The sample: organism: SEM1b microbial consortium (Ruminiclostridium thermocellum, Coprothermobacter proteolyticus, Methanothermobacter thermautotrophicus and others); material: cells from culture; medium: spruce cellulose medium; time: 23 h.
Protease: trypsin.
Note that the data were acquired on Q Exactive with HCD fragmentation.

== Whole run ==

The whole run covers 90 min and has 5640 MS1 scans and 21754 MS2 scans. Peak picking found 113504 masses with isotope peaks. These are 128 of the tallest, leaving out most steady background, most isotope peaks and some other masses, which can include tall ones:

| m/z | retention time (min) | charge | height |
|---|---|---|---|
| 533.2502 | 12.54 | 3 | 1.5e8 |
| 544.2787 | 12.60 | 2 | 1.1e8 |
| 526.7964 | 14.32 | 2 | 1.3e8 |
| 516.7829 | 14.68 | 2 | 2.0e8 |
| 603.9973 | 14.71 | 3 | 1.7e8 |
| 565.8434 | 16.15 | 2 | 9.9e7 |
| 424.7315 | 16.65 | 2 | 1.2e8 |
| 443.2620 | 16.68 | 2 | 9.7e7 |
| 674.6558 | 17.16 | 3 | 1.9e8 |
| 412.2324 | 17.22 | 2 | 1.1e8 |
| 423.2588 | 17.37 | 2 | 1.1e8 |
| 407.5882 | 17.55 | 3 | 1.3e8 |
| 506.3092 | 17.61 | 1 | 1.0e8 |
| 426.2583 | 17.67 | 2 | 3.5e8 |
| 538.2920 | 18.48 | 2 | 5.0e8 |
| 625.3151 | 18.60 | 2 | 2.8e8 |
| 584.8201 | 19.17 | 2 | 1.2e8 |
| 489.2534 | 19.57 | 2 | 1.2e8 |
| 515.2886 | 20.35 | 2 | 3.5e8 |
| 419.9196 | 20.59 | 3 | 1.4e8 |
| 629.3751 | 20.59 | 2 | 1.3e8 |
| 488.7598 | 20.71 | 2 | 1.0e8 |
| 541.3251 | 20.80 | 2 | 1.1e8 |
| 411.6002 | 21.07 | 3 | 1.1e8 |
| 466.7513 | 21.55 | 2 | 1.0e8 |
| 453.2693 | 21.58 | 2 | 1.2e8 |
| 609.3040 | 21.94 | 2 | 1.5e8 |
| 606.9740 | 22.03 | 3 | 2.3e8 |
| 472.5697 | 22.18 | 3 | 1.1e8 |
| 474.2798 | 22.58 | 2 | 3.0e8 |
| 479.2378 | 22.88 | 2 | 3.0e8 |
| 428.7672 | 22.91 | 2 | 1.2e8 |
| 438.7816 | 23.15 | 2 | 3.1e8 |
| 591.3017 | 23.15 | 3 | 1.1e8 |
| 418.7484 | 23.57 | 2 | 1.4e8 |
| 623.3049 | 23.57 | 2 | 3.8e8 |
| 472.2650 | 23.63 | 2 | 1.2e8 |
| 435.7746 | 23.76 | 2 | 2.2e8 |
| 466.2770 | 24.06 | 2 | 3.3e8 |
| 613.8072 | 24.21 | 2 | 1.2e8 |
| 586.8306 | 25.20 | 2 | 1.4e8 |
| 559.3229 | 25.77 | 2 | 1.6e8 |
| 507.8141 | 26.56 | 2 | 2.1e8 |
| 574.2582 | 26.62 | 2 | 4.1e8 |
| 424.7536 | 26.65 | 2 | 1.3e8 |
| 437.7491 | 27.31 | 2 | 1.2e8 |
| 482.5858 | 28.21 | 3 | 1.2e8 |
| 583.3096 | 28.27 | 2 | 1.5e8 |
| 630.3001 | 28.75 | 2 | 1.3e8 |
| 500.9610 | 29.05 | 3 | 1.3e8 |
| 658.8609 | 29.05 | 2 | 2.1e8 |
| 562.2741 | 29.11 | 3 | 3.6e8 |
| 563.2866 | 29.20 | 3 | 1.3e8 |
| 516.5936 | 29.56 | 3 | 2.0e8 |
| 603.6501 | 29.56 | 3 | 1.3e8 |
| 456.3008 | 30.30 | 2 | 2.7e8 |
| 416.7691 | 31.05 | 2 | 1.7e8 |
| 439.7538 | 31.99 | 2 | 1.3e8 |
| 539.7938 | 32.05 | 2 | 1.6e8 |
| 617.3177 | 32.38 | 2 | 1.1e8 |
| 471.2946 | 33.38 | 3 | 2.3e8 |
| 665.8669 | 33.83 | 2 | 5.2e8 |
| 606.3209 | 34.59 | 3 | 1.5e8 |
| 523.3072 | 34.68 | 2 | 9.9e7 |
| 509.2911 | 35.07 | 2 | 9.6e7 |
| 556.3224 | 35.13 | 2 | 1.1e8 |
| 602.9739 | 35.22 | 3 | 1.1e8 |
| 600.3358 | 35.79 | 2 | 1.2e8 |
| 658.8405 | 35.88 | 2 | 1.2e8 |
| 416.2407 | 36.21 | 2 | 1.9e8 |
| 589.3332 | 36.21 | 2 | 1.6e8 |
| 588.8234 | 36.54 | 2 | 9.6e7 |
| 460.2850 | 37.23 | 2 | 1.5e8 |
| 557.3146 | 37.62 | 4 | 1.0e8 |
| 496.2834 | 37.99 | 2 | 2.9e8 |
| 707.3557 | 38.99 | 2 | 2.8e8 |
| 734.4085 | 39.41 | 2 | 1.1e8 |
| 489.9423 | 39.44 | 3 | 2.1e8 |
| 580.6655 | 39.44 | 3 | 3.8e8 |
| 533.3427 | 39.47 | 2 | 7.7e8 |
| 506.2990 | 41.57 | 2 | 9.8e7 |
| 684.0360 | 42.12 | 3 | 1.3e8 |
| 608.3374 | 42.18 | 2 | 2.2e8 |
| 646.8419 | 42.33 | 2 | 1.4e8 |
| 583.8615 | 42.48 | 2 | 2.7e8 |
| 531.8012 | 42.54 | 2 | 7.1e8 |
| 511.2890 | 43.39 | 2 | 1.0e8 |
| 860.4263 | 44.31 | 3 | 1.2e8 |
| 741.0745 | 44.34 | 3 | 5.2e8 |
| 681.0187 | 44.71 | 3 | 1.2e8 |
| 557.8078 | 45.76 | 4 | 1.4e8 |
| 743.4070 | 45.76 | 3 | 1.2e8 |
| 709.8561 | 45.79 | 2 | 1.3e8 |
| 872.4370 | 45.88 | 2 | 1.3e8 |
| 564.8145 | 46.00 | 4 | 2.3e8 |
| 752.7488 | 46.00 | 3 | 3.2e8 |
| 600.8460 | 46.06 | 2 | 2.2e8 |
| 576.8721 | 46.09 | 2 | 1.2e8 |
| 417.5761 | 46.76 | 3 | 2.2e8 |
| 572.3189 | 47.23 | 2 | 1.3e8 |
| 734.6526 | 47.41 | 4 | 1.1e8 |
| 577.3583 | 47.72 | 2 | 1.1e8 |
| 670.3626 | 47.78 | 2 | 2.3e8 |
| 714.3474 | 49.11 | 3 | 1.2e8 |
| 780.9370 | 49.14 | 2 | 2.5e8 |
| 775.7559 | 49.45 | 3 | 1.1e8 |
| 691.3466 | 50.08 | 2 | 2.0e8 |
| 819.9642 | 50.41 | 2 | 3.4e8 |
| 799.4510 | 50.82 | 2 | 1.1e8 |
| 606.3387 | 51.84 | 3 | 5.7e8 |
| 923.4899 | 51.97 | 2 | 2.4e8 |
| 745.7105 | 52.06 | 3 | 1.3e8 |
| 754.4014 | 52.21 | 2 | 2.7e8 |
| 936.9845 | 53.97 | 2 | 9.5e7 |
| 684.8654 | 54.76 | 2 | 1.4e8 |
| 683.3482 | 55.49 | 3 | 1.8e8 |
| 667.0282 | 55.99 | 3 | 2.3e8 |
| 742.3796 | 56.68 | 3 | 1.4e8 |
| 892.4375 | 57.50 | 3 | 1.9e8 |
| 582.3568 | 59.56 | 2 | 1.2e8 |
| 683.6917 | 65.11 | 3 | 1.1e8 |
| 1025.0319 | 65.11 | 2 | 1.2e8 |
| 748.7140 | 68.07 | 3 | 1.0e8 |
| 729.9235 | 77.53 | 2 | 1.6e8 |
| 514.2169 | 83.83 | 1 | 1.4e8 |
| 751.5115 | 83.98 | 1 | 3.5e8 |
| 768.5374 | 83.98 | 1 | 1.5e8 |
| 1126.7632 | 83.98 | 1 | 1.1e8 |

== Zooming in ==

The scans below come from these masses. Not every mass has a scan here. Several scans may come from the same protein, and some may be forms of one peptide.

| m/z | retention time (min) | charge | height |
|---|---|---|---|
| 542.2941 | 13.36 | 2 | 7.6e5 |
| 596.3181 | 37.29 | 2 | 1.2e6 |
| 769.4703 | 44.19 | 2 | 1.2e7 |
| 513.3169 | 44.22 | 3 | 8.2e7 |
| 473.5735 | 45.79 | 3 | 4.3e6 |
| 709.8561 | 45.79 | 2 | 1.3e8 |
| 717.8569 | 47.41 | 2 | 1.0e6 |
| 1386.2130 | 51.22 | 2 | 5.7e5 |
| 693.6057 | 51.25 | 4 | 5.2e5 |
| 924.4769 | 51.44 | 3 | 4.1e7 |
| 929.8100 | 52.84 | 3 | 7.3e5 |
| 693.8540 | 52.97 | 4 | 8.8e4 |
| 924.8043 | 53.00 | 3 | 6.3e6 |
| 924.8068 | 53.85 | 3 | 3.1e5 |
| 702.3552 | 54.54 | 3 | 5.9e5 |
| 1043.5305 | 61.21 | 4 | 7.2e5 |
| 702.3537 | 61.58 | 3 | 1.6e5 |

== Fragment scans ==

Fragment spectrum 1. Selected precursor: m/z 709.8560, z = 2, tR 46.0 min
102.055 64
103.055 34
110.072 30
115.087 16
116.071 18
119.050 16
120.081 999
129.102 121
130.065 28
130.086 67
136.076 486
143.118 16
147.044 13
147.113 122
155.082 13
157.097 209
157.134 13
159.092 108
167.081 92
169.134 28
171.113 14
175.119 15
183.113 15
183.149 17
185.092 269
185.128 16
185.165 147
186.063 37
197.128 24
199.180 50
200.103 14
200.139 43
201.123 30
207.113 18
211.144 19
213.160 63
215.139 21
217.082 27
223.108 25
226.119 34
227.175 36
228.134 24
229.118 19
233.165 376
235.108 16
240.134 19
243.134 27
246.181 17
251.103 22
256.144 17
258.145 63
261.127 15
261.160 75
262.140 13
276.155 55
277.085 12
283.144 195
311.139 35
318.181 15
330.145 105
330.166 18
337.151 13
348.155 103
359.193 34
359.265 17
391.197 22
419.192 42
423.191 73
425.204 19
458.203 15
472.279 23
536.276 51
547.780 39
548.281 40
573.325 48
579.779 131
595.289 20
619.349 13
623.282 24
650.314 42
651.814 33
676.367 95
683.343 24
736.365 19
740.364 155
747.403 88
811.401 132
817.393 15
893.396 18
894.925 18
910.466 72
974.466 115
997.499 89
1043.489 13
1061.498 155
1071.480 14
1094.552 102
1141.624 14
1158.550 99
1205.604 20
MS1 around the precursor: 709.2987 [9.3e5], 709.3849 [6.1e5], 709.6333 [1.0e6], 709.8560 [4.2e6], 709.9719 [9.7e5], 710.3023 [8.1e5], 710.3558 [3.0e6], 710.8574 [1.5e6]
Putative peptide: FLPSYAGFLM(ox)EK
Confidence in the match: high, 99%
Next best: nothing close
Fragment matches:
m/z 147.113: y1
m/z 276.155: y2
m/z 423.191: y3
m/z 536.276: y4
m/z 683.343: y5
m/z 740.364: y6
m/z 811.401: y7
m/z 974.466: y8
m/z 1061.498: y9
m/z 1158.550: y10
m/z 579.779: y10^2+
m/z 261.160: b2
m/z 736.365: b7
m/z 129.102: y1-H2O
m/z 130.086: y1-NH3
m/z 258.145: y2-H2O
m/z 359.193: y3-CH4SO
m/z 472.279: y4-CH4SO
m/z 619.349: y5-CH4SO
m/z 676.367: y6-CH4SO
m/z 747.403: y7-CH4SO
m/z 910.466: y8-CH4SO
m/z 997.499: y9-CH4SO
m/z 1043.489: y9-H2O
m/z 1094.552: y10-CH4SO
m/z 547.780: y10-CH4SO^2+
m/z 233.165: a2
m/z 157.097: internal-PS-CO
m/z 167.081: internal-PS-H2O
m/z 183.149: internal-LP-CO
m/z 185.092: internal-PS
m/z 207.113: internal-YA-CO
m/z 211.144: internal-LP
m/z 223.108: internal-SY-CO
m/z 235.108: internal-YA
m/z 251.103: internal-SY
m/z 261.127: internal-LM(ox)
m/z 277.085: internal-M(ox)E
m/z 318.181: internal-GFL
m/z 330.145: internal-PSY-H2O
m/z 348.155: internal-PSY
m/z 419.192: internal-PSYA
m/z 623.282: internal-PSYAGF
m/z 102.055: imm E
m/z 120.081: imm F
m/z 136.076: imm Y
m/z 548.281: y10-CH4SO^2+ 13C

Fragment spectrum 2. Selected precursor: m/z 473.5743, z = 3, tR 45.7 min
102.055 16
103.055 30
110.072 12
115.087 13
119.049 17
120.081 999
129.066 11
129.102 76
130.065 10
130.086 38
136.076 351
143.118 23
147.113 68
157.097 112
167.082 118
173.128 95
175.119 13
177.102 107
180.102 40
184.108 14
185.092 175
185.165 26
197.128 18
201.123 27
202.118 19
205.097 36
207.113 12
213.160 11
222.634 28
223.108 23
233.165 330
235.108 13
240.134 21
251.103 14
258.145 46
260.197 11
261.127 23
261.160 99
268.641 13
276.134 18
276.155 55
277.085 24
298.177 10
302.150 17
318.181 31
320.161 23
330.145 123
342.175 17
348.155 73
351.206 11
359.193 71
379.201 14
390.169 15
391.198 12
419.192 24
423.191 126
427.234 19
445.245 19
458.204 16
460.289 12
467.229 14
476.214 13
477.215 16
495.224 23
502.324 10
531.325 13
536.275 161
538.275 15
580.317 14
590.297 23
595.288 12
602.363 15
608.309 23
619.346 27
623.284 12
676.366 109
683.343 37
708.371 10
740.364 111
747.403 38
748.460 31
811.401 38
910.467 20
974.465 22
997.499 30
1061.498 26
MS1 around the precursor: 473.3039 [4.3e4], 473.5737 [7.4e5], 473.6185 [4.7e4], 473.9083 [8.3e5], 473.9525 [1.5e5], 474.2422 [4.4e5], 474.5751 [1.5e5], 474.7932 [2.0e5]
Same neutral mass as scan 1, at another charge and at about the same time. The peaks in common include that scan's y2, y3, y4, y5, y6, y7, y8 and y9.
Putative peptide: FLPSYAGFLM(ox)EK
Confidence in the match: high, 99%
Next best: nothing close
Fragment matches:
m/z 147.113: y1
m/z 276.155: y2
m/z 423.191: y3
m/z 536.275: y4
m/z 268.641: y4^2+
m/z 683.343: y5
m/z 342.175: y5^2+
m/z 740.364: y6
m/z 811.401: y7
m/z 974.465: y8
m/z 1061.498: y9
m/z 261.160: b2
m/z 445.245: b4
m/z 608.309: b5
m/z 129.102: y1-H2O
m/z 130.086: y1-NH3
m/z 258.145: y2-H2O
m/z 359.193: y3-CH4SO
m/z 619.346: y5-CH4SO
m/z 676.366: y6-CH4SO
m/z 747.403: y7-CH4SO
m/z 910.467: y8-CH4SO
m/z 997.499: y9-CH4SO
m/z 427.234: b4-H2O
m/z 590.297: b5-H2O
m/z 233.165: a2
m/z 580.317: a5
m/z 129.066: internal-AG
m/z 157.097: internal-PS-CO
m/z 167.082: internal-PS-H2O
m/z 177.102: internal-GF-CO
m/z 185.092: internal-PS
m/z 205.097: internal-GF
m/z 207.113: internal-YA-CO
m/z 223.108: internal-SY-CO
m/z 235.108: internal-YA
m/z 251.103: internal-SY
m/z 261.127: internal-LM(ox)
m/z 276.134: internal-AGF
m/z 277.085: internal-M(ox)E
m/z 298.177: internal-LPS
m/z 318.181: internal-GFL
m/z 330.145: internal-PSY-H2O
m/z 348.155: internal-PSY
m/z 390.169: internal-LM(ox)E
m/z 419.192: internal-PSYA
m/z 476.214: internal-PSYAG
m/z 623.284: internal-PSYAGF
m/z 102.055: imm E
m/z 120.081: imm F
m/z 136.076: imm Y

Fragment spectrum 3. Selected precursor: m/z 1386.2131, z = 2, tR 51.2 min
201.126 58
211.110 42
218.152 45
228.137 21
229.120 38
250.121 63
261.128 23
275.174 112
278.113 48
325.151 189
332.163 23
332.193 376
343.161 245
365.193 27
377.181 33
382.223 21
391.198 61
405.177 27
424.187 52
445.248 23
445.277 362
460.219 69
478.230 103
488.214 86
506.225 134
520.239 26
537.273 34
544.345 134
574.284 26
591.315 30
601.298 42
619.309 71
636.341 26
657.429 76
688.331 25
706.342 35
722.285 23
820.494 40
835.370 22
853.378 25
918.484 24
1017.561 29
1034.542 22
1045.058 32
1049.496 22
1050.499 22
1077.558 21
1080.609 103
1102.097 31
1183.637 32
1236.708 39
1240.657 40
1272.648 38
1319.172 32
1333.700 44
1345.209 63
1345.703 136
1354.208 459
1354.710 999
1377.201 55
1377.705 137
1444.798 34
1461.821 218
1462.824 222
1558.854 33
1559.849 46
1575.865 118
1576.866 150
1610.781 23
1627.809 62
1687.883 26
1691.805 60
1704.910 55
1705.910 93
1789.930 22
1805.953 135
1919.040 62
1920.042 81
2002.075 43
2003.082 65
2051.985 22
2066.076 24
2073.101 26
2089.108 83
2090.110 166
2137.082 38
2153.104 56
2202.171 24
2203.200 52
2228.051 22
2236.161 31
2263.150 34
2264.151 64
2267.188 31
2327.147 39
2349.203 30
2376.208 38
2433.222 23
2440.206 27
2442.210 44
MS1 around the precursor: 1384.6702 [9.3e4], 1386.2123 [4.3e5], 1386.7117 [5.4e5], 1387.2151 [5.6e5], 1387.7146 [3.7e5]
Putative peptide: EVNYLSM(ox)LTENPQRPYYLVLGGAK
Confidence in the match: high, 99%
Next best: nothing close
Fragment matches:
m/z 218.152: y2
m/z 275.174: y3
m/z 332.193: y4
m/z 445.277: y5
m/z 544.345: y6
m/z 657.429: y7
m/z 820.494: y8
m/z 1080.609: y10
m/z 1236.708: y11
m/z 1461.821: y13
m/z 1575.865: y14
m/z 1704.910: y15
m/z 1805.953: y16
m/z 1919.040: y17
m/z 2066.076: y18
m/z 2153.104: y19
m/z 229.120: b2
m/z 343.161: b3
m/z 506.225: b4
m/z 619.309: b5
m/z 706.342: b6
m/z 853.378: b7
m/z 1691.805: b14
m/z 2228.051: b18
m/z 2327.147: b19
m/z 2440.206: b20
m/z 1444.798: y13-NH3
m/z 1687.883: y15-NH3
m/z 2002.075: y18-CH4SO
m/z 2089.108: y19-CH4SO
m/z 211.110: b2-H2O
m/z 325.151: b3-H2O
m/z 488.214: b4-H2O
m/z 601.298: b5-H2O
m/z 688.331: b6-H2O
m/z 835.370: b7-H2O
m/z 1049.496: b9-H2O
m/z 1627.809: b14-CH4SO
m/z 2263.150: b19-CH4SO
m/z 201.126: a2
m/z 478.230: a4
m/z 591.315: a5
m/z 1354.208: prec-CH4SO^2+
m/z 1377.201: prec-H2O^2+
m/z 1377.705: prec-NH3^2+
m/z 250.121: internal-NY-CO
m/z 261.128: internal-M(ox)L
m/z 278.113: internal-NY
m/z 377.181: internal-VNY
m/z 382.223: internal-PQR
m/z 391.198: internal-NYL
m/z 424.187: internal-PYY
m/z 537.273: internal-PYYL
m/z 636.341: internal-PYYLV
m/z 1050.499: b9-H2O 13C
m/z 1354.710: prec-CH4SO^2+ 13C
m/z 1462.824: y13 13C
m/z 1576.866: y14 13C
m/z 1705.910: y15 13C
m/z 1920.042: y17 13C
m/z 2003.082: y18-CH4SO 13C
m/z 2090.110: y19-CH4SO 13C
m/z 2264.151: b19-CH4SO 13C

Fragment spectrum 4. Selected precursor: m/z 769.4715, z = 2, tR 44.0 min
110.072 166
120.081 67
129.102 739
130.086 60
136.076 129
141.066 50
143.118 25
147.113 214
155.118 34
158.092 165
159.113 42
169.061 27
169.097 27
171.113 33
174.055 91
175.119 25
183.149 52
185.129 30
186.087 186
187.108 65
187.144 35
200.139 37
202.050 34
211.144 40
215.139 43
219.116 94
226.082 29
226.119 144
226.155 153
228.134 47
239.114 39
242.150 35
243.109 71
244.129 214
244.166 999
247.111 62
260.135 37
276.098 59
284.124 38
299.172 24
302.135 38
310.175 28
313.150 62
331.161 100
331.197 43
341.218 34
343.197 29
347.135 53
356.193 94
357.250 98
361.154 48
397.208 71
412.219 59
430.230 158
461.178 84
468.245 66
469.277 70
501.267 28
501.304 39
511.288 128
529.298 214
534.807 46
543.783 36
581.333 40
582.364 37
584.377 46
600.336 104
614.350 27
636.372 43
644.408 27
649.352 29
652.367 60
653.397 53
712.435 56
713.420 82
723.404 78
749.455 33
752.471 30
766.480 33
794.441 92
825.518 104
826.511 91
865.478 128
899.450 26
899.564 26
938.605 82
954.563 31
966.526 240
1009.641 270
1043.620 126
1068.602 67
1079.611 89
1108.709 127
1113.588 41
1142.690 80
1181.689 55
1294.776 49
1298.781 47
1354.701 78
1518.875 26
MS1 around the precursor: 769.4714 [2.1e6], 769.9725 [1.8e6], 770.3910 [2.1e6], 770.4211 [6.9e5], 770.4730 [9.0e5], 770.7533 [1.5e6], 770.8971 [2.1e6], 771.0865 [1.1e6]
Putative peptide: VSDKVALLQNLLPK
Confidence in the match: high, 99%
Next best: nothing close
Fragment matches:
m/z 147.113: y1
m/z 244.166: y2
m/z 357.250: y3
m/z 584.377: y5
m/z 712.435: y6
m/z 825.518: y7
m/z 938.605: y8
m/z 1009.641: y9
m/z 1108.709: y10
m/z 187.108: b2
m/z 302.135: b3
m/z 430.230: b4
m/z 529.298: b5
m/z 600.336: b6
m/z 713.420: b7
m/z 826.511: b8
m/z 954.563: b9
m/z 1068.602: b10
m/z 534.807: b10^2+
m/z 1181.689: b11
m/z 1294.776: b12
m/z 129.102: y1-H2O
m/z 130.086: y1-NH3
m/z 226.155: y2-H2O
m/z 169.097: b2-H2O
m/z 284.124: b3-H2O
m/z 412.219: b4-H2O
m/z 511.288: b5-H2O
m/z 159.113: a2
m/z 501.304: a5
m/z 313.150: internal-SDK-H2O
m/z 331.161: internal-SDK
m/z 341.218: internal-NLL
m/z 343.197: internal-DKV
m/z 356.193: internal-LQN
m/z 469.277: internal-LLQN
Likely co-fragmented peptide: M(ox)VNIAVM(ox)GYGVVGSGVVEVIRK (3+), giving b2 247.111, b3 361.154, y5 644.408, y8 899.564, y10 1043.620, y11 1142.690, y13 1298.781

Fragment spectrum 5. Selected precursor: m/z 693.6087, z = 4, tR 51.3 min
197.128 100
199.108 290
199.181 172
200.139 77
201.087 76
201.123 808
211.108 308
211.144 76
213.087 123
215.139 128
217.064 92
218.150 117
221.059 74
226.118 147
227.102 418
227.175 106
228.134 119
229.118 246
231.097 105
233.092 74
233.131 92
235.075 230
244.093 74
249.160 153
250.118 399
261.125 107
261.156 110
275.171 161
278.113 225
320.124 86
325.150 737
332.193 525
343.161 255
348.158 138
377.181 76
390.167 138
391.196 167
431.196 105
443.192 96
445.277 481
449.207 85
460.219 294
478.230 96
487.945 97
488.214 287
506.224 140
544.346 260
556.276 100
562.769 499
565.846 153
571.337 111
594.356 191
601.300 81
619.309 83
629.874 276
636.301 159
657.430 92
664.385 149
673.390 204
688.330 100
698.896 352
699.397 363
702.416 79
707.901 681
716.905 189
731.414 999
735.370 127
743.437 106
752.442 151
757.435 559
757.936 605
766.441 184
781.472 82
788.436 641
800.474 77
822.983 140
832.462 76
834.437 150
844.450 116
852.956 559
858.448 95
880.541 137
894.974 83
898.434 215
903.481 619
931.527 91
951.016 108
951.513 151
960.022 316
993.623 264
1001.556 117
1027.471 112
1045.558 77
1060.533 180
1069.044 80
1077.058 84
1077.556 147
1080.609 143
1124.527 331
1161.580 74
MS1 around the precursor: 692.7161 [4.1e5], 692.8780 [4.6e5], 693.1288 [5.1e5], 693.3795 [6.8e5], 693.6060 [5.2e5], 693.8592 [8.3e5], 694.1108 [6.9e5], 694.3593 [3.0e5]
The same neutral mass as scan 3, at another charge and at about the same time. The peaks in common include that scan's b5, y2, y3, y4, y5, y6, y7 and y10.
Putative peptide: EVNYLSM(ox)LTENPQRPYYLVLGGAK
Confidence in the match: high, 99%
Next best: nothing close
Fragment matches:
m/z 218.150: y2
m/z 275.171: y3
m/z 332.193: y4
m/z 445.277: y5
m/z 544.346: y6
m/z 657.430: y7
m/z 1080.609: y10
m/z 731.414: y13^2+
m/z 487.945: y13^3+
m/z 788.436: y14^2+
m/z 852.956: y15^2+
m/z 903.481: y16^2+
m/z 960.022: y17^2+
m/z 1077.058: y19^2+
m/z 229.118: b2
m/z 343.161: b3
m/z 506.224: b4
m/z 619.309: b5
m/z 200.139: y2-H2O
m/z 844.450: y15-NH3^2+
m/z 894.974: y16-NH3^2+
m/z 951.016: y17-H2O^2+
m/z 951.513: y17-NH3^2+
m/z 211.108: b2-H2O
m/z 325.150: b3-H2O
m/z 488.214: b4-H2O
m/z 601.300: b5-H2O
m/z 688.330: b6-H2O
m/z 201.123: a2
m/z 478.230: a4
m/z 197.128: internal-LT-H2O
m/z 213.087: internal-TE-H2O
m/z 215.139: internal-LT
m/z 217.064: internal-SM(ox)-H2O
m/z 226.118: internal-PQ
m/z 228.134: internal-LGG
m/z 231.097: internal-TE
m/z 233.131: internal-M(ox)L-CO
m/z 235.075: internal-SM(ox)
m/z 244.093: internal-EN
m/z 250.118: internal-NY-CO
m/z 261.125: internal-M(ox)L
m/z 278.113: internal-NY
m/z 348.158: internal-LSM(ox)
m/z 377.181: internal-VNY
m/z 391.196: internal-NYL
m/z 449.207: internal-SM(ox)LT
m/z 1077.556: y19^2+ 13C

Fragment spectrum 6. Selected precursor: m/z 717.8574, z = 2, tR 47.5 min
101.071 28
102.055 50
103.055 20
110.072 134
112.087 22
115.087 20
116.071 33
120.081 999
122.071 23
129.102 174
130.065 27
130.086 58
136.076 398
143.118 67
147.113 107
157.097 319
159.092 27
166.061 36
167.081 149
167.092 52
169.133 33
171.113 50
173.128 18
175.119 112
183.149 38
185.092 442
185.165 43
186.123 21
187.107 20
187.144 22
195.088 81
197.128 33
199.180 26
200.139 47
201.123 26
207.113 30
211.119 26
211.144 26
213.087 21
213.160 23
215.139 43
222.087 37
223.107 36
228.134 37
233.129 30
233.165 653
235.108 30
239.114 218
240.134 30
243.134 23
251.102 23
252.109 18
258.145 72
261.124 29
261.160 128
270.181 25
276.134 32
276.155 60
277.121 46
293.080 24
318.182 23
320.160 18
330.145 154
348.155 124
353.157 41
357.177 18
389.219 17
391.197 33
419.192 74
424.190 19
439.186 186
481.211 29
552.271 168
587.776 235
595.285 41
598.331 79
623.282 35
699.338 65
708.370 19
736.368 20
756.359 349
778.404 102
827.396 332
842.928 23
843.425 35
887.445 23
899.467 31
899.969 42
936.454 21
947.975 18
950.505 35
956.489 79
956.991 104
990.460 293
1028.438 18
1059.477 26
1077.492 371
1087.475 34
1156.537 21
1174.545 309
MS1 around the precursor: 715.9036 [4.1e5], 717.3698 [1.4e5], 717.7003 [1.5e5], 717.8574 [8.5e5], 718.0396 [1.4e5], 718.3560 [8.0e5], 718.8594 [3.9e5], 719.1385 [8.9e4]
Against scan 2, the neutral mass is about 16.00 Da heavier. Recurring here: scan 2's b2, y1 and y2. Moved by the same mass: that scan's y3 to 439.186, y4 to 552.271, y5 to 699.338, y6 to 756.359, y7 to 827.396.
Putative peptide: FLPSYAGFLM(diox)EK
Confidence in the match: fairly high, 90%
Next best: nothing close
Fragment matches:
m/z 147.113: y1
m/z 276.155: y2
m/z 439.186: y3
m/z 552.271: y4
m/z 699.338: y5
m/z 756.359: y6
m/z 827.396: y7
m/z 990.460: y8
m/z 1077.492: y9
m/z 1174.545: y10
m/z 587.776: y10^2+
m/z 261.160: b2
m/z 736.368: b7
m/z 129.102: y1-H2O
m/z 130.086: y1-NH3
m/z 258.145: y2-H2O
m/z 1059.477: y9-H2O
m/z 1156.537: y10-H2O
m/z 233.165: a2
m/z 708.370: a7
m/z 157.097: internal-PS-CO
m/z 167.081: internal-PS-H2O
m/z 183.149: internal-LP-CO
m/z 185.092: internal-PS
m/z 207.113: internal-YA-CO
m/z 211.144: internal-LP
m/z 223.107: internal-SY-CO
m/z 235.108: internal-YA
m/z 251.102: internal-SY
m/z 276.134: internal-AGF
m/z 277.121: internal-LM(diox)
m/z 293.080: internal-M(diox)E
m/z 318.182: internal-GFL
m/z 330.145: internal-PSY-H2O
m/z 348.155: internal-PSY
m/z 389.219: internal-AGFL
m/z 419.192: internal-PSYA
m/z 424.190: internal-FLM(diox)
m/z 481.211: internal-GFLM(diox)
m/z 623.282: internal-PSYAGF
m/z 102.055: imm E
m/z 120.081: imm F
m/z 136.076: imm Y

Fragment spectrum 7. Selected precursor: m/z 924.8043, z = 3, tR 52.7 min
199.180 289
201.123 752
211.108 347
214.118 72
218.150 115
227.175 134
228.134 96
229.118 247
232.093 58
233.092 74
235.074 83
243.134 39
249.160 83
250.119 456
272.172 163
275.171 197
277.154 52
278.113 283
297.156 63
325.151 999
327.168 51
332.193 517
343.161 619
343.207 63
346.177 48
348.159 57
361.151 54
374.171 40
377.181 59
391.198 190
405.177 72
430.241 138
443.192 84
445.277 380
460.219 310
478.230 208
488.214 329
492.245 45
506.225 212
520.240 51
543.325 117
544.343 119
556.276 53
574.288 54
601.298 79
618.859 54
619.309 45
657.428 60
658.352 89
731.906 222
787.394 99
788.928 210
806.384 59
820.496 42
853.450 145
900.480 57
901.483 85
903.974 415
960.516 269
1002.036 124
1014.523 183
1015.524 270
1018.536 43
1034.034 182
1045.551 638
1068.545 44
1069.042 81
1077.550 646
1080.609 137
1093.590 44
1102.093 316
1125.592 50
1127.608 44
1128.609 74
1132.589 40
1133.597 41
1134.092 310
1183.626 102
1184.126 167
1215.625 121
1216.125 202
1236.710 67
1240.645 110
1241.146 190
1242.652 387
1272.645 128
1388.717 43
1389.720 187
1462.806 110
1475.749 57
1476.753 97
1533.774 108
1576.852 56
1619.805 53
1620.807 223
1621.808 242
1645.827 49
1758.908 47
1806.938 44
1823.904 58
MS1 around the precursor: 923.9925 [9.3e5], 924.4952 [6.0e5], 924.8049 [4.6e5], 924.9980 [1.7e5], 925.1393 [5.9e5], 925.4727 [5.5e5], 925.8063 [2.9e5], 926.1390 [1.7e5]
Compared with scan 3, this peptide measures about 0.98 Da heavier. Shared peaks include scan 3's y3, y4, y5, y6, y7, y8, y10 and y11. Moved by the same mass: scan 3's y13 to 1462.806, y14 to 1576.852, y16 to 1806.938.
Putative peptide: EVNYLSM(ox)LTENPQ(deam)RPYYLVLGGAK
Confidence in the match: high, 98%
Next best: nothing close
Fragment matches:
m/z 218.150: y2
m/z 275.171: y3
m/z 332.193: y4
m/z 445.277: y5
m/z 544.343: y6
m/z 657.428: y7
m/z 820.496: y8
m/z 1080.609: y10
m/z 1236.710: y11
m/z 618.859: y11^2+
m/z 1462.806: y13
m/z 731.906: y13^2+
m/z 1576.852: y14
m/z 788.928: y14^2+
m/z 853.450: y15^2+
m/z 1806.938: y16
m/z 903.974: y16^2+
m/z 960.516: y17^2+
m/z 1034.034: y18^2+
m/z 1077.550: y19^2+
m/z 1134.092: y20^2+
m/z 1215.625: y21^2+
m/z 1272.645: y22^2+
m/z 229.118: b2
m/z 343.161: b3
m/z 506.225: b4
m/z 619.309: b5
m/z 1002.036: y18-CH4SO^2+
m/z 1045.551: y19-CH4SO^2+
m/z 1068.545: y19-H2O^2+
m/z 1069.042: y19-NH3^2+
m/z 1102.093: y20-CH4SO^2+
m/z 1183.626: y21-CH4SO^2+
m/z 1240.645: y22-CH4SO^2+
m/z 211.108: b2-H2O
m/z 325.151: b3-H2O
m/z 488.214: b4-H2O
m/z 601.298: b5-H2O
m/z 201.123: a2
m/z 478.230: a4
m/z 214.118: internal-VN
m/z 228.134: internal-LGG
m/z 235.074: internal-SM(ox)
m/z 249.160: internal-YL-CO
m/z 250.119: internal-NY-CO
m/z 277.154: internal-YL
m/z 278.113: internal-NY
m/z 348.159: internal-LSM(ox)
m/z 377.181: internal-VNY
m/z 391.198: internal-NYL
m/z 806.384: internal-PQ(deam)RPYY
m/z 1184.126: y21-CH4SO^2+ 13C
m/z 1216.125: y21^2+ 13C
m/z 1241.146: y22-CH4SO^2+ 13C

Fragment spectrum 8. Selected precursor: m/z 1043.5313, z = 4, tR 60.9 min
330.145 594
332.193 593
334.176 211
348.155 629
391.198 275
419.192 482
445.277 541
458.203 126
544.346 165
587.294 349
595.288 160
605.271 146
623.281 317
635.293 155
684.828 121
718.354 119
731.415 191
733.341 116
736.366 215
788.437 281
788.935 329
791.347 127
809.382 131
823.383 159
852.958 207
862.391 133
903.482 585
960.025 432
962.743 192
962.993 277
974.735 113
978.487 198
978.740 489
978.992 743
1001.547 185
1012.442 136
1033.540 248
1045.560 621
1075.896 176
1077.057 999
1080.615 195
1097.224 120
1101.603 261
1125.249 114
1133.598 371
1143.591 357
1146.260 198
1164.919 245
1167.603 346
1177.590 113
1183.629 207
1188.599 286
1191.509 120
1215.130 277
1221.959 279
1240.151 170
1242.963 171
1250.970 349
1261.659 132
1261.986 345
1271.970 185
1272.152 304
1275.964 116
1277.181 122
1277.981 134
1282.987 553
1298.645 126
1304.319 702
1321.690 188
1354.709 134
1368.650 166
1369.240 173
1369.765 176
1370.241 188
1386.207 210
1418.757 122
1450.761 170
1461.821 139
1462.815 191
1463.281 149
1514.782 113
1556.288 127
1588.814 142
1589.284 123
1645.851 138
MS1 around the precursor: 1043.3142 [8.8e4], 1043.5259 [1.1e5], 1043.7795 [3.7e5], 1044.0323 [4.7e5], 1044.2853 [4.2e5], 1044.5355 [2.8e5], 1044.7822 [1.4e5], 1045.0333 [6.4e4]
Against scan 3, the neutral mass is about 1399.68 Da heavier. Shared peaks include scan 3's y4, y5, y6, y10 and y13.
Putative peptide: FLPSYAGFLM(ox)EKEVNYLSM(ox)LTENPQRPYYLVLGGAK
Confidence in the match: high, 99%
Next best: nothing close
Fragment matches:
m/z 332.193: y4
m/z 445.277: y5
m/z 544.346: y6
m/z 1080.615: y10
m/z 1461.821: y13
m/z 731.415: y13^2+
m/z 788.437: y14^2+
m/z 852.958: y15^2+
m/z 903.482: y16^2+
m/z 960.025: y17^2+
m/z 1033.540: y18^2+
m/z 1077.057: y19^2+
m/z 1133.598: y20^2+
m/z 1215.130: y21^2+
m/z 1272.152: y22^2+
m/z 1321.690: y23^2+
m/z 1386.207: y24^2+
m/z 1514.782: y26^2+
m/z 1164.919: y30^3+
m/z 1188.599: y31^3+
m/z 1271.970: y33^3+
m/z 1304.319: y34^3+
m/z 978.487: y34^4+
m/z 736.366: b7
m/z 1001.547: y18-CH4SO^2+
m/z 1101.603: y20-CH4SO^2+
m/z 1240.151: y22-CH4SO^2+
m/z 718.354: b7-H2O
m/z 330.145: internal-PSY-H2O
m/z 348.155: internal-PSY
m/z 391.198: internal-NYL
m/z 419.192: internal-PSYA
m/z 623.281: internal-PSYAGF
m/z 788.935: y14^2+ 13C
m/z 978.740: y34^4+ 13C
m/z 978.992: y34^4+ 13C2
m/z 1462.815: y13 13C

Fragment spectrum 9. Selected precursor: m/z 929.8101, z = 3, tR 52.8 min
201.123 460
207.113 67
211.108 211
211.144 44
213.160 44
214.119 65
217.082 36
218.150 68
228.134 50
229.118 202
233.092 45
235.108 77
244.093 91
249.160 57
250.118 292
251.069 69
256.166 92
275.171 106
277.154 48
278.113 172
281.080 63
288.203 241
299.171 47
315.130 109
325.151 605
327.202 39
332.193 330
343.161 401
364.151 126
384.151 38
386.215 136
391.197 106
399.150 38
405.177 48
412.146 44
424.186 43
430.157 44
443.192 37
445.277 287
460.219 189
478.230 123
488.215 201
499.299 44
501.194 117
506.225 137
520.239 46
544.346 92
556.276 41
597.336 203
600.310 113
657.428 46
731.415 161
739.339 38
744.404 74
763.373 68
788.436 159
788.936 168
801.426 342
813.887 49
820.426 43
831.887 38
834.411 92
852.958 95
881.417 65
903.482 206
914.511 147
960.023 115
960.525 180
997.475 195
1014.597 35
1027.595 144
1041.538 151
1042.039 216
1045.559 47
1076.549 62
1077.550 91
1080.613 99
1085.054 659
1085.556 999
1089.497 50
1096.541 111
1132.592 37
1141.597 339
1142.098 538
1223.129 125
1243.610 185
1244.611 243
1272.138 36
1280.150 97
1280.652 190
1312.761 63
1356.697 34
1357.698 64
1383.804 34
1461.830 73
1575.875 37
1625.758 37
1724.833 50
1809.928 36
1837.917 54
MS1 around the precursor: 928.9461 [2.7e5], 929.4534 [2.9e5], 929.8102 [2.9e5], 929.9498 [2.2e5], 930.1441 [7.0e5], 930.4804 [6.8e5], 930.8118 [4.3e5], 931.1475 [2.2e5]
Against scan 3, this peptide measures about 16.00 Da heavier. The peaks in common include scan 3's y3, y4, y5, y6, y7, y10, y13 and y14.
Putative peptide: EVNYLSM(diox)LTENPQRPYYLVLGGAK
Confidence in the match: fairly high, 90%
Next best: nothing close
Fragment matches:
m/z 218.150: y2
m/z 275.171: y3
m/z 332.193: y4
m/z 445.277: y5
m/z 544.346: y6
m/z 657.428: y7
m/z 1080.613: y10
m/z 1461.830: y13
m/z 731.415: y13^2+
m/z 1575.875: y14
m/z 788.436: y14^2+
m/z 852.958: y15^2+
m/z 903.482: y16^2+
m/z 960.023: y17^2+
m/z 1041.538: y18^2+
m/z 1085.054: y19^2+
m/z 1141.597: y20^2+
m/z 1223.129: y21^2+
m/z 1280.150: y22^2+
m/z 229.118: b2
m/z 343.161: b3
m/z 506.225: b4
m/z 1076.549: y19-NH3^2+
m/z 1132.592: y20-H2O^2+
m/z 211.108: b2-H2O
m/z 325.151: b3-H2O
m/z 488.215: b4-H2O
m/z 201.123: a2
m/z 478.230: a4
m/z 213.160: internal-LV
m/z 214.119: internal-VN
m/z 228.134: internal-LGG
m/z 244.093: internal-EN
m/z 249.160: internal-YL-CO
m/z 250.118: internal-NY-CO
m/z 251.069: internal-SM(diox)
m/z 277.154: internal-YL
m/z 278.113: internal-NY
m/z 299.171: internal-LGGA
m/z 327.202: internal-VLGG
m/z 364.151: internal-LSM(diox)
m/z 391.197: internal-NYL
m/z 424.186: internal-PYY
m/z 788.936: y14^2+ 13C
m/z 960.525: y17^2+ 13C
m/z 1042.039: y18^2+ 13C
m/z 1085.556: y19^2+ 13C
m/z 1142.098: y20^2+ 13C
m/z 1280.652: y22^2+ 13C

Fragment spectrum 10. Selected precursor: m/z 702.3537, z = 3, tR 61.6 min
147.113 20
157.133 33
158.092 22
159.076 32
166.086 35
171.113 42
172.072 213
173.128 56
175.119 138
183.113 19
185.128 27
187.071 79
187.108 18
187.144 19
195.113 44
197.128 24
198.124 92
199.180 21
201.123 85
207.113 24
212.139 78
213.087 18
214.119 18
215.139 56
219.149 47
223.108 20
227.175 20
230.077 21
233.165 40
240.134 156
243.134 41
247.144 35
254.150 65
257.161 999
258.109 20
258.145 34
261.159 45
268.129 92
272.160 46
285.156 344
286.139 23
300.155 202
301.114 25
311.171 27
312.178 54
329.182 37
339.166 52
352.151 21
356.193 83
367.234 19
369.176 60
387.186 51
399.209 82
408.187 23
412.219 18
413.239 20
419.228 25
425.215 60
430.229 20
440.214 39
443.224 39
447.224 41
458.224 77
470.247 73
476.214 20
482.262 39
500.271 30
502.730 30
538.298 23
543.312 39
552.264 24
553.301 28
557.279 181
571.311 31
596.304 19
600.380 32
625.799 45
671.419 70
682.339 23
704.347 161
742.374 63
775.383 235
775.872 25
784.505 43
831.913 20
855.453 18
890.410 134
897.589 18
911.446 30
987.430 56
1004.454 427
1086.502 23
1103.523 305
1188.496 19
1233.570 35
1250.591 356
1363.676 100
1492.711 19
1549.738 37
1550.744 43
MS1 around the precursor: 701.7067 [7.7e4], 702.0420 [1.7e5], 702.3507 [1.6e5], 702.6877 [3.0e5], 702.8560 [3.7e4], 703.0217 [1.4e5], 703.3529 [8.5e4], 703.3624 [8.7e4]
Putative peptide: (cam)-NIASLGEIFVNDAFSASHR
Confidence in the match: fairly high, 85%
Next best: nothing close
Fragment matches:
m/z 175.119: y1
m/z 312.178: y2
m/z 399.209: y3
m/z 470.247: y4
m/z 557.279: y5
m/z 704.347: y6
m/z 775.383: y7
m/z 890.410: y8
m/z 1004.454: y9
m/z 502.730: y9^2+
m/z 1103.523: y10
m/z 552.264: y10^2+
m/z 1250.591: y11
m/z 625.799: y11^2+
m/z 1363.676: y12
m/z 682.339: y12^2+
m/z 1492.711: y13
m/z 1549.738: y14
m/z 831.913: y15^2+
m/z 172.072: b1
m/z 285.156: b2
m/z 356.193: b3
m/z 443.224: b4
m/z 742.374: b7
m/z 855.453: b8
m/z 158.092: y1-NH3
m/z 987.430: y9-NH3
m/z 1086.502: y10-NH3
m/z 1233.570: y11-NH3
m/z 268.129: b2-NH3
m/z 339.166: b3-NH3
m/z 425.215: b4-H2O
m/z 538.298: b5-H2O
m/z 596.304: b6-NH3
m/z 257.161: a2
m/z 157.133: internal-IA-CO
m/z 159.076: internal-AS
m/z 171.113: internal-LG
m/z 173.128: internal-SL-CO
m/z 183.113: internal-SL-H2O
m/z 185.128: internal-IA
m/z 187.071: internal-GE
m/z 201.123: internal-SL
m/z 214.119: internal-VN
m/z 215.139: internal-EI-CO
m/z 219.149: internal-FV-CO
m/z 230.077: internal-ND
m/z 233.165: internal-IF-CO
m/z 240.134: internal-SLG-H2O
m/z 243.134: internal-EI
m/z 247.144: internal-FV
m/z 254.150: internal-IAS-H2O
m/z 258.145: internal-SLG
m/z 261.159: internal-IF
m/z 272.160: internal-IAS
m/z 300.155: internal-LGE
m/z 301.114: internal-NDA
m/z 329.182: internal-ASLG
m/z 387.186: internal-SLGE
m/z 413.239: internal-LGEI
m/z 447.224: internal-GEIF
m/z 476.214: internal-FVND
m/z 1550.744: y14 13C

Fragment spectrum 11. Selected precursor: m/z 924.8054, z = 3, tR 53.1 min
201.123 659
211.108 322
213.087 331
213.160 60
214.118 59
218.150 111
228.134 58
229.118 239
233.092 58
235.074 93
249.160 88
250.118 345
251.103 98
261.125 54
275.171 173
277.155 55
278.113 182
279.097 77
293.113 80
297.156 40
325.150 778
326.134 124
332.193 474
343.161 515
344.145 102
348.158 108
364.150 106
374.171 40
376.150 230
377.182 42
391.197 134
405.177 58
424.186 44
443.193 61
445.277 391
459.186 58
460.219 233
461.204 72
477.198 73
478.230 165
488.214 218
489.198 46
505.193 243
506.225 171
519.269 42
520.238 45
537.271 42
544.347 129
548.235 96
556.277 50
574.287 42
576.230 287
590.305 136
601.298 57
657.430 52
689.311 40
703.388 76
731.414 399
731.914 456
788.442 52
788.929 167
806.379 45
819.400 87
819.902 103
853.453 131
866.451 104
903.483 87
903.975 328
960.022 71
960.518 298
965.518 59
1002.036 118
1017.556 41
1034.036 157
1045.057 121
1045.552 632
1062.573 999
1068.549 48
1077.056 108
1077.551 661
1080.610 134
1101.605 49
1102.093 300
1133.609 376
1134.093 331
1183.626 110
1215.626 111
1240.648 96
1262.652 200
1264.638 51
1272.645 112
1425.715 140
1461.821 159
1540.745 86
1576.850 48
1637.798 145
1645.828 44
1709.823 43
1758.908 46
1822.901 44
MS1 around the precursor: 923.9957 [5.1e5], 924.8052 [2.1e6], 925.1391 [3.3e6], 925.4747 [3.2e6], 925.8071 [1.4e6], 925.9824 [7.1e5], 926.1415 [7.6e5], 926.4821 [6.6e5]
The same precursor as scan 7 and at about the same time. A modification may sit on another residue here, which would move the fragments between the two sites. Recurring here: that scan's y15^2+, y16^2+, y17^2+, y18^2+, y19^2+, y20^2+, y21^2+ and y22^2+.
Putative peptide: EVNYLSM(ox)LTEN(deam)PQRPYYLVLGGAK
Confidence in the match: high, 98%
Next best: nothing close
Fragment matches:
m/z 218.150: y2
m/z 275.171: y3
m/z 332.193: y4
m/z 445.277: y5
m/z 544.347: y6
m/z 657.430: y7
m/z 1080.610: y10
m/z 1461.821: y13
m/z 731.414: y13^2+
m/z 1576.850: y14
m/z 788.929: y14^2+
m/z 853.453: y15^2+
m/z 903.975: y16^2+
m/z 960.518: y17^2+
m/z 1034.036: y18^2+
m/z 1077.551: y19^2+
m/z 1134.093: y20^2+
m/z 1215.626: y21^2+
m/z 1272.645: y22^2+
m/z 229.118: b2
m/z 343.161: b3
m/z 506.225: b4
m/z 1002.036: y18-CH4SO^2+
m/z 1045.552: y19-CH4SO^2+
m/z 1068.549: y19-H2O^2+
m/z 1102.093: y20-CH4SO^2+
m/z 1183.626: y21-CH4SO^2+
m/z 1240.648: y22-CH4SO^2+
m/z 211.108: b2-H2O
m/z 325.150: b3-H2O
m/z 326.134: b3-NH3
m/z 488.214: b4-H2O
m/z 489.198: b4-NH3
m/z 601.298: b5-H2O
m/z 689.311: b6-NH3
m/z 201.123: a2
m/z 478.230: a4
m/z 213.087: internal-N(deam)P
m/z 213.160: internal-LV
m/z 214.118: internal-VN
m/z 228.134: internal-LGG
m/z 235.074: internal-SM(ox)
m/z 249.160: internal-YL-CO
m/z 250.118: internal-NY-CO
m/z 261.125: internal-M(ox)L
m/z 277.155: internal-YL
m/z 278.113: internal-NY
m/z 348.158: internal-LSM(ox)
m/z 377.182: internal-VNY
m/z 391.197: internal-NYL
m/z 424.186: internal-PYY
m/z 537.271: internal-PYYL
m/z 731.914: y13^2+ 13C

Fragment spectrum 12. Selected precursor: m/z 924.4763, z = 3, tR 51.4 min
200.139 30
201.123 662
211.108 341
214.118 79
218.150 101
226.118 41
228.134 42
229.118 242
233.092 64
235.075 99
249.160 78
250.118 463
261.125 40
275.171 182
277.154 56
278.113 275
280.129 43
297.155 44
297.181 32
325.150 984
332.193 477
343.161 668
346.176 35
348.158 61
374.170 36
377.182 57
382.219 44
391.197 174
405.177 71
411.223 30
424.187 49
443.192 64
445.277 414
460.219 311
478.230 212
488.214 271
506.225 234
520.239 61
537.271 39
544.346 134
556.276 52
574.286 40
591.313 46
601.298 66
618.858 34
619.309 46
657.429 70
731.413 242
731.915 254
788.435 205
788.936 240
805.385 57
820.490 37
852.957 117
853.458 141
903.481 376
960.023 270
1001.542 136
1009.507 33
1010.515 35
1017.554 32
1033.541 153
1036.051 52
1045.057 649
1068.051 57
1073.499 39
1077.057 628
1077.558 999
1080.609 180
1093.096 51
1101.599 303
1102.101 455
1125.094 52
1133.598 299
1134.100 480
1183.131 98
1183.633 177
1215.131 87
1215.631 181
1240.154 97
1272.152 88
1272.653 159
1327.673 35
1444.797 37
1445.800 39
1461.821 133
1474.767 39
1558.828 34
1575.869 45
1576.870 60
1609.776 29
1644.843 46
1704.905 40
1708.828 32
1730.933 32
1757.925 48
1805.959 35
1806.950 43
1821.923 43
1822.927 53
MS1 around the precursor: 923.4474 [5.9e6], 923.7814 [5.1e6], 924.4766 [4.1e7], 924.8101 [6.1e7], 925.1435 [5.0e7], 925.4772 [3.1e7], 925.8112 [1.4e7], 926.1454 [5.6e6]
Same neutral mass as scan 5, in a different charge state and at about the same time. Shared peaks include that scan's y7, y10, y13^2+, y14^2+, y15^2+, y16^2+, y17^2+ and y19^2+.
Putative peptide: EVNYLSM(ox)LTENPQRPYYLVLGGAK
Confidence in the match: high, 99%
Next best: nothing close
Fragment matches:
m/z 218.150: y2
m/z 275.171: y3
m/z 332.193: y4
m/z 445.277: y5
m/z 544.346: y6
m/z 657.429: y7
m/z 820.490: y8
m/z 1080.609: y10
m/z 618.858: y11^2+
m/z 1461.821: y13
m/z 731.413: y13^2+
m/z 1575.869: y14
m/z 788.435: y14^2+
m/z 1704.905: y15
m/z 852.957: y15^2+
m/z 1805.959: y16
m/z 903.481: y16^2+
m/z 960.023: y17^2+
m/z 1033.541: y18^2+
m/z 1077.057: y19^2+
m/z 1133.598: y20^2+
m/z 1215.131: y21^2+
m/z 1272.152: y22^2+
m/z 229.118: b2
m/z 343.161: b3
m/z 506.225: b4
m/z 619.309: b5
m/z 200.139: y2-H2O
m/z 1444.797: y13-NH3
m/z 1558.828: y14-NH3
m/z 1001.542: y18-CH4SO^2+
m/z 1045.057: y19-CH4SO^2+
m/z 1068.051: y19-H2O^2+
m/z 1101.599: y20-CH4SO^2+
m/z 1125.094: y20-NH3^2+
m/z 1183.131: y21-CH4SO^2+
m/z 1240.154: y22-CH4SO^2+
m/z 211.108: b2-H2O
m/z 325.150: b3-H2O
m/z 488.214: b4-H2O
m/z 601.298: b5-H2O
m/z 201.123: a2
m/z 478.230: a4
m/z 591.313: a5
m/z 214.118: internal-VN
m/z 226.118: internal-PQ
m/z 228.134: internal-LGG
m/z 235.075: internal-SM(ox)
m/z 249.160: internal-YL-CO
m/z 250.118: internal-NY-CO
m/z 261.125: internal-M(ox)L
m/z 277.154: internal-YL
m/z 278.113: internal-NY
m/z 348.158: internal-LSM(ox)
m/z 377.182: internal-VNY
m/z 382.219: internal-PQR
m/z 391.197: internal-NYL
m/z 424.187: internal-PYY
m/z 537.271: internal-PYYL
m/z 731.915: y13^2+ 13C
m/z 788.936: y14^2+ 13C
m/z 853.458: y15^2+ 13C
m/z 1077.558: y19^2+ 13C
m/z 1102.101: y20-CH4SO^2+ 13C
m/z 1134.100: y20^2+ 13C
m/z 1183.633: y21-CH4SO^2+ 13C
m/z 1215.631: y21^2+ 13C
m/z 1272.653: y22^2+ 13C
m/z 1445.800: y13-NH3 13C
m/z 1576.870: y14 13C
m/z 1806.950: y16 13C

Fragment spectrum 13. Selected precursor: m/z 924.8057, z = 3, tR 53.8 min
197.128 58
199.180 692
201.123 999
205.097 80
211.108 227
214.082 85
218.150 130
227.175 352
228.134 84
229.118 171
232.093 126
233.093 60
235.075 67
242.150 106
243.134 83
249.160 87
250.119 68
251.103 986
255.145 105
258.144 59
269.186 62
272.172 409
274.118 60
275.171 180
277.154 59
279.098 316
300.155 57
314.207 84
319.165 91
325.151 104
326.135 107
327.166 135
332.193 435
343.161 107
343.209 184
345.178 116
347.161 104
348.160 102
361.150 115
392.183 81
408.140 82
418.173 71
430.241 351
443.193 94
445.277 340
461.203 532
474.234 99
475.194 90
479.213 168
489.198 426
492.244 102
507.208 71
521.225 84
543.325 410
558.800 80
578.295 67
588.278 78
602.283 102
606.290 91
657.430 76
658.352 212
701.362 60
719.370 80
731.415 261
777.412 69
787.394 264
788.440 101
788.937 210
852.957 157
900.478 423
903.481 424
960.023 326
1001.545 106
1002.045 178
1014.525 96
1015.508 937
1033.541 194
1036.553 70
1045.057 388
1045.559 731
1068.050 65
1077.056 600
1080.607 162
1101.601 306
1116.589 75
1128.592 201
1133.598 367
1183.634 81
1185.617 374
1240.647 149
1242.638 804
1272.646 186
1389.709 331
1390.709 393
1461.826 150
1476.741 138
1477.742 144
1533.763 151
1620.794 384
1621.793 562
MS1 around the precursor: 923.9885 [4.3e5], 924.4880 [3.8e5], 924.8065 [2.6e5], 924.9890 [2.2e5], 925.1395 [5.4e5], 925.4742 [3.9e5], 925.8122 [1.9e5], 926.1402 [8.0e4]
The same precursor as scan 11. A modification may sit on another residue here, which would move the fragments between the two sites. Recurring here: that scan's y3, y4, y5, y7, y10, y13, y13^2+ and y22^2+.
Putative peptide: EVN(deam)YLSM(ox)LTENPQRPYYLVLGGAK
Confidence in the match: low, 60%
Next best: nothing close
Fragment matches:
m/z 218.150: y2
m/z 275.171: y3
m/z 332.193: y4
m/z 445.277: y5
m/z 657.430: y7
m/z 1080.607: y10
m/z 1461.826: y13
m/z 731.415: y13^2+
m/z 788.440: y14^2+
m/z 852.957: y15^2+
m/z 903.481: y16^2+
m/z 960.023: y17^2+
m/z 1033.541: y18^2+
m/z 1077.056: y19^2+
m/z 1133.598: y20^2+
m/z 1272.646: y22^2+
m/z 229.118: b2
m/z 507.208: b4
m/z 258.144: y3-NH3
m/z 1001.545: y18-CH4SO^2+
m/z 1045.057: y19-CH4SO^2+
m/z 1068.050: y19-H2O^2+
m/z 1101.601: y20-CH4SO^2+
m/z 1240.647: y22-CH4SO^2+
m/z 211.108: b2-H2O
m/z 326.135: b3-H2O
m/z 489.198: b4-H2O
m/z 602.283: b5-H2O
m/z 201.123: a2
m/z 479.213: a4
m/z 228.134: internal-LGG
m/z 348.160: internal-LSM(ox)
m/z 392.183: internal-N(deam)YL
m/z 1002.045: y18-CH4SO^2+ 13C
m/z 1045.559: y19-CH4SO^2+ 13C

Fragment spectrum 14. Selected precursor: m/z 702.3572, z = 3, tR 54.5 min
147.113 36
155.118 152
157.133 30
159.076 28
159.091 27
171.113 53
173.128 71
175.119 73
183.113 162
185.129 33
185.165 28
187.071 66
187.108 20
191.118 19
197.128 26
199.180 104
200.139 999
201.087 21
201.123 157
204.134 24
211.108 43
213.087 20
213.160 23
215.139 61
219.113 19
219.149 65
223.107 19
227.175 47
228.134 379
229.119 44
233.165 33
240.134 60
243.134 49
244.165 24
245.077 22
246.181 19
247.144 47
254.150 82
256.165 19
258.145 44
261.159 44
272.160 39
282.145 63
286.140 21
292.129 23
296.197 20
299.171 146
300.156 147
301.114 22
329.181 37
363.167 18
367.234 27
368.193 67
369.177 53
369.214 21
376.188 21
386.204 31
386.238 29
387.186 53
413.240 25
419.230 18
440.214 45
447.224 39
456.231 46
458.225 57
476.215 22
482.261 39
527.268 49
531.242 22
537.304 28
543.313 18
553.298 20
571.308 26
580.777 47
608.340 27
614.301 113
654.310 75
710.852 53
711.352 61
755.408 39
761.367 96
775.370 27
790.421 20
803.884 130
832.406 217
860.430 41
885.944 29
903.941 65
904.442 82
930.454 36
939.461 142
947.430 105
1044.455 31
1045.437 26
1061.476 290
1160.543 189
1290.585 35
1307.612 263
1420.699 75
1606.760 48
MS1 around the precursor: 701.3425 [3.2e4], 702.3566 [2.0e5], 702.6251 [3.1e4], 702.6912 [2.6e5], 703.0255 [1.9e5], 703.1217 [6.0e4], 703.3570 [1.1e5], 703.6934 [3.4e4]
Putative peptide: NIASLGEIFVNDAFSASH(cam)R
Confidence in the match: medium, 75%
Next best: nothing close
Fragment matches:
m/z 175.119: y1
m/z 456.231: y3
m/z 527.268: y4
m/z 614.301: y5
m/z 761.367: y6
m/z 832.406: y7
m/z 947.430: y8
m/z 1061.476: y9
m/z 531.242: y9^2+
m/z 1160.543: y10
m/z 580.777: y10^2+
m/z 1307.612: y11
m/z 654.310: y11^2+
m/z 1420.699: y12
m/z 710.852: y12^2+
m/z 775.370: y13^2+
m/z 1606.760: y14
m/z 803.884: y14^2+
m/z 860.430: y15^2+
m/z 903.941: y16^2+
m/z 939.461: y17^2+
m/z 228.134: b2
m/z 299.171: b3
m/z 386.204: b4
m/z 1044.455: y9-NH3
m/z 1290.585: y11-NH3
m/z 930.454: y17-H2O^2+
m/z 211.108: b2-NH3
m/z 282.145: b3-NH3
m/z 368.193: b4-H2O
m/z 369.177: b4-NH3
m/z 482.261: b5-NH3
m/z 200.139: a2
m/z 157.133: internal-IA-CO
m/z 159.076: internal-AS
m/z 171.113: internal-LG
m/z 173.128: internal-SL-CO
m/z 183.113: internal-SL-H2O
m/z 185.129: internal-IA
m/z 187.071: internal-GE
m/z 191.118: internal-AF-CO
m/z 201.123: internal-SL
m/z 215.139: internal-EI-CO
m/z 219.113: internal-AF
m/z 219.149: internal-FV-CO
m/z 233.165: internal-IF-CO
m/z 240.134: internal-SLG-H2O
m/z 243.134: internal-EI
m/z 247.144: internal-FV
m/z 254.150: internal-IAS-H2O
m/z 258.145: internal-SLG
m/z 261.159: internal-IF
m/z 272.160: internal-IAS
m/z 300.156: internal-LGE
m/z 301.114: internal-NDA
m/z 329.181: internal-ASLG
m/z 387.186: internal-SLGE
m/z 413.240: internal-LGEI
m/z 447.224: internal-GEIF
m/z 476.215: internal-FVND
m/z 711.352: y12^2+ 13C
m/z 904.442: y16^2+ 13C

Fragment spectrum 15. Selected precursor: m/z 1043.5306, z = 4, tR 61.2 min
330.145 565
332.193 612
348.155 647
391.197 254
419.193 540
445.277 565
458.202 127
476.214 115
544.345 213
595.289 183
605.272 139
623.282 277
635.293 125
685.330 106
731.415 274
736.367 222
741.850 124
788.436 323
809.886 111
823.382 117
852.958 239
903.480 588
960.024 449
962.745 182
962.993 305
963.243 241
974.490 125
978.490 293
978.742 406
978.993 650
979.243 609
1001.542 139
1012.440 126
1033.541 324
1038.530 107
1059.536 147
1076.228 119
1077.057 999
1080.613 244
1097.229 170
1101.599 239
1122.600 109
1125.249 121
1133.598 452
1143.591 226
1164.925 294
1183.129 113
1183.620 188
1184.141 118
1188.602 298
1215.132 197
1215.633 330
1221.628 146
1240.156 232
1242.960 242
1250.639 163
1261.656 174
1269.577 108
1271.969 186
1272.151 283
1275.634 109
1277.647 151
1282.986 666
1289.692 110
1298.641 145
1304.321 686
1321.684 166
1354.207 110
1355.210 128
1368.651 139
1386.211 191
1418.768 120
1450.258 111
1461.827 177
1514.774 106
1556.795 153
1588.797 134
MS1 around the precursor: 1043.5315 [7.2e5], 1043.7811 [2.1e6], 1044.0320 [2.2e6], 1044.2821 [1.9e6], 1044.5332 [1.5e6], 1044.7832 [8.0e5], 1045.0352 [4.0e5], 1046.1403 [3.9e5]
Same precursor as scan 8 and at about the same time. Recurring here: that scan's y23^2+, y24^2+, y26^2+, y30^3+, y31^3+, y33^3+, y34^3+ and y34^4+.
Putative peptide: FLPSYAGFLM(ox)EKEVNYLSM(ox)LTENPQRPYYLVLGGAK
Confidence in the match: high, 99%
Next best: nothing close
Fragment matches:
m/z 332.193: y4
m/z 445.277: y5
m/z 544.345: y6
m/z 1080.613: y10
m/z 1461.827: y13
m/z 731.415: y13^2+
m/z 788.436: y14^2+
m/z 852.958: y15^2+
m/z 903.480: y16^2+
m/z 960.024: y17^2+
m/z 1033.541: y18^2+
m/z 1077.057: y19^2+
m/z 1133.598: y20^2+
m/z 1215.132: y21^2+
m/z 1272.151: y22^2+
m/z 1321.684: y23^2+
m/z 1386.211: y24^2+
m/z 1450.258: y25^2+
m/z 1514.774: y26^2+
m/z 1164.925: y30^3+
m/z 1188.602: y31^3+
m/z 1271.969: y33^3+
m/z 1304.321: y34^3+
m/z 978.490: y34^4+
m/z 736.367: b7
m/z 1001.542: y18-CH4SO^2+
m/z 1101.599: y20-CH4SO^2+
m/z 1183.129: y21-CH4SO^2+
m/z 1240.156: y22-CH4SO^2+
m/z 1289.692: y23-CH4SO^2+
m/z 1354.207: y24-CH4SO^2+
m/z 330.145: internal-PSY-H2O
m/z 348.155: internal-PSY
m/z 391.197: internal-NYL
m/z 419.193: internal-PSYA
m/z 476.214: internal-PSYAG
m/z 623.282: internal-PSYAGF
m/z 978.742: y34^4+ 13C
m/z 978.993: y34^4+ 13C2
m/z 979.243: y34^4+ 13C3
m/z 1215.633: y21^2+ 13C

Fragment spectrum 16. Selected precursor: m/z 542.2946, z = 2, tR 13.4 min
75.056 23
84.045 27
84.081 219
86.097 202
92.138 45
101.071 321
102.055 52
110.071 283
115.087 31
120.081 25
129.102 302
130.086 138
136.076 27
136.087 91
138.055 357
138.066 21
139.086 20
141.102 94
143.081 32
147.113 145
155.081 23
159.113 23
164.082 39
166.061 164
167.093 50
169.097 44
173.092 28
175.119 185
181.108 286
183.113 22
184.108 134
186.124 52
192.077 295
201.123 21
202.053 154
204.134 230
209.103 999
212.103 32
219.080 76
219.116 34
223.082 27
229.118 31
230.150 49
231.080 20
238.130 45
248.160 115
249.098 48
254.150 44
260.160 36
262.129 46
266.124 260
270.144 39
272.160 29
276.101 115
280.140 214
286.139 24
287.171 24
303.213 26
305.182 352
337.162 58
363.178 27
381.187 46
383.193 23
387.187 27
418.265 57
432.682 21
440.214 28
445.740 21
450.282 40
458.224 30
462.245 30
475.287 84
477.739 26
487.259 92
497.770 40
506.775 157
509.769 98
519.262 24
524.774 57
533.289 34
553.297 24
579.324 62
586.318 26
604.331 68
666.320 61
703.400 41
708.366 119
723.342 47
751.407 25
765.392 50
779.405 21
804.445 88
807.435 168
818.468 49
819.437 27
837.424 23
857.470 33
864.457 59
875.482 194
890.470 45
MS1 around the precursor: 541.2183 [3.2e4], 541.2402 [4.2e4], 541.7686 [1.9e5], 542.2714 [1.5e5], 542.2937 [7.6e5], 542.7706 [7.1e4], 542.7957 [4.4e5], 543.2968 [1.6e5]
Putative peptide: AHATVE(cam)GITK
Confidence in the match: low, 60%
Next best: AHATVEGITK(cam) (very low, 5%)
Fragment matches (first sequence):
m/z 147.113: y1
m/z 248.160: y2
m/z 418.265: y4
m/z 604.331: y5
m/z 703.400: y6
m/z 804.445: y7
m/z 875.482: y8
m/z 506.775: y9^2+
m/z 209.103: b2
m/z 280.140: b3
m/z 381.187: b4
m/z 666.320: b6
m/z 723.342: b7
m/z 129.102: y1-H2O
m/z 130.086: y1-NH3
m/z 230.150: y2-H2O
m/z 586.318: y5-H2O
m/z 857.470: y8-H2O
m/z 497.770: y9-H2O^2+
m/z 262.129: b3-H2O
m/z 363.178: b4-H2O
m/z 462.245: b5-H2O
m/z 181.108: a2
m/z 533.289: prec-H2O^2+
m/z 254.150: internal-ATV-H2O
m/z 272.160: internal-ATV
m/z 387.187: internal-TVE(cam)
m/z 458.224: internal-ATVE(cam)
m/z 84.081: imm K-NH3
m/z 86.097: imm L/I
m/z 110.071: imm H

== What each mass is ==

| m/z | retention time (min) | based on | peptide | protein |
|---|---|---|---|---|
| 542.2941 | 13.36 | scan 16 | AHATVE(cam)GITK (uncertain) | pgk, if the peptide is right |
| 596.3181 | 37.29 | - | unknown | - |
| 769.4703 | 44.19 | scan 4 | VSDKVALLQNLLPK | pgk |
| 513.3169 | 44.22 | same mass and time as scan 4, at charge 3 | VSDKVALLQNLLPK | pgk |
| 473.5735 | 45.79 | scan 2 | FLPSYAGFLM(ox)EK | pgk |
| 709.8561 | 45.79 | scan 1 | FLPSYAGFLM(ox)EK | pgk |
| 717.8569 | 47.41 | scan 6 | FLPSYAGFLM(diox)EK | pgk |
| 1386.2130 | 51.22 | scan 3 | EVNYLSM(ox)LTENPQRPYYLVLGGAK | pgk |
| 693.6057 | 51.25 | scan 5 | EVNYLSM(ox)LTENPQRPYYLVLGGAK | pgk |
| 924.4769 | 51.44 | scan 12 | EVNYLSM(ox)LTENPQRPYYLVLGGAK | pgk |
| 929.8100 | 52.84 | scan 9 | EVNYLSM(diox)LTENPQRPYYLVLGGAK | pgk |
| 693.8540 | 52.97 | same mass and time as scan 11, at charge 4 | EVNYLSM(ox)LTEN(deam)PQRPYYLVLGGAK | pgk |
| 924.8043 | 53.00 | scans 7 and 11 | EVNYLSM(ox)LTEN(deam)PQRPYYLVLGGAK | pgk |
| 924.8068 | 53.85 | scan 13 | EVN(deam)YLSM(ox)LTENPQRPYYLVLGGAK (uncertain) | pgk, if the peptide is right |
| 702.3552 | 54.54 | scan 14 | NIASLGEIFVNDAFSASH(cam)R (uncertain) | pgk, if the peptide is right |
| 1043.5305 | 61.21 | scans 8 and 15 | FLPSYAGFLM(ox)EKEVNYLSM(ox)LTENPQRPYYLVLGGAK | pgk |
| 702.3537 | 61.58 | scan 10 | (cam)-NIASLGEIFVNDAFSASHR | pgk |

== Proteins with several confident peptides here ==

- Scans 1, 2, 3, 4, 5, 6, 7, 8, 9, 10, 11, 12 and 15: 5 peptides of Phosphoglycerate kinase (pgk, B5Y8I0, Coprothermobacter proteolyticus). These scans cover residues 134-152 and 163-212 of its 393 residues. Scans 13, 14 and 16 may belong here too.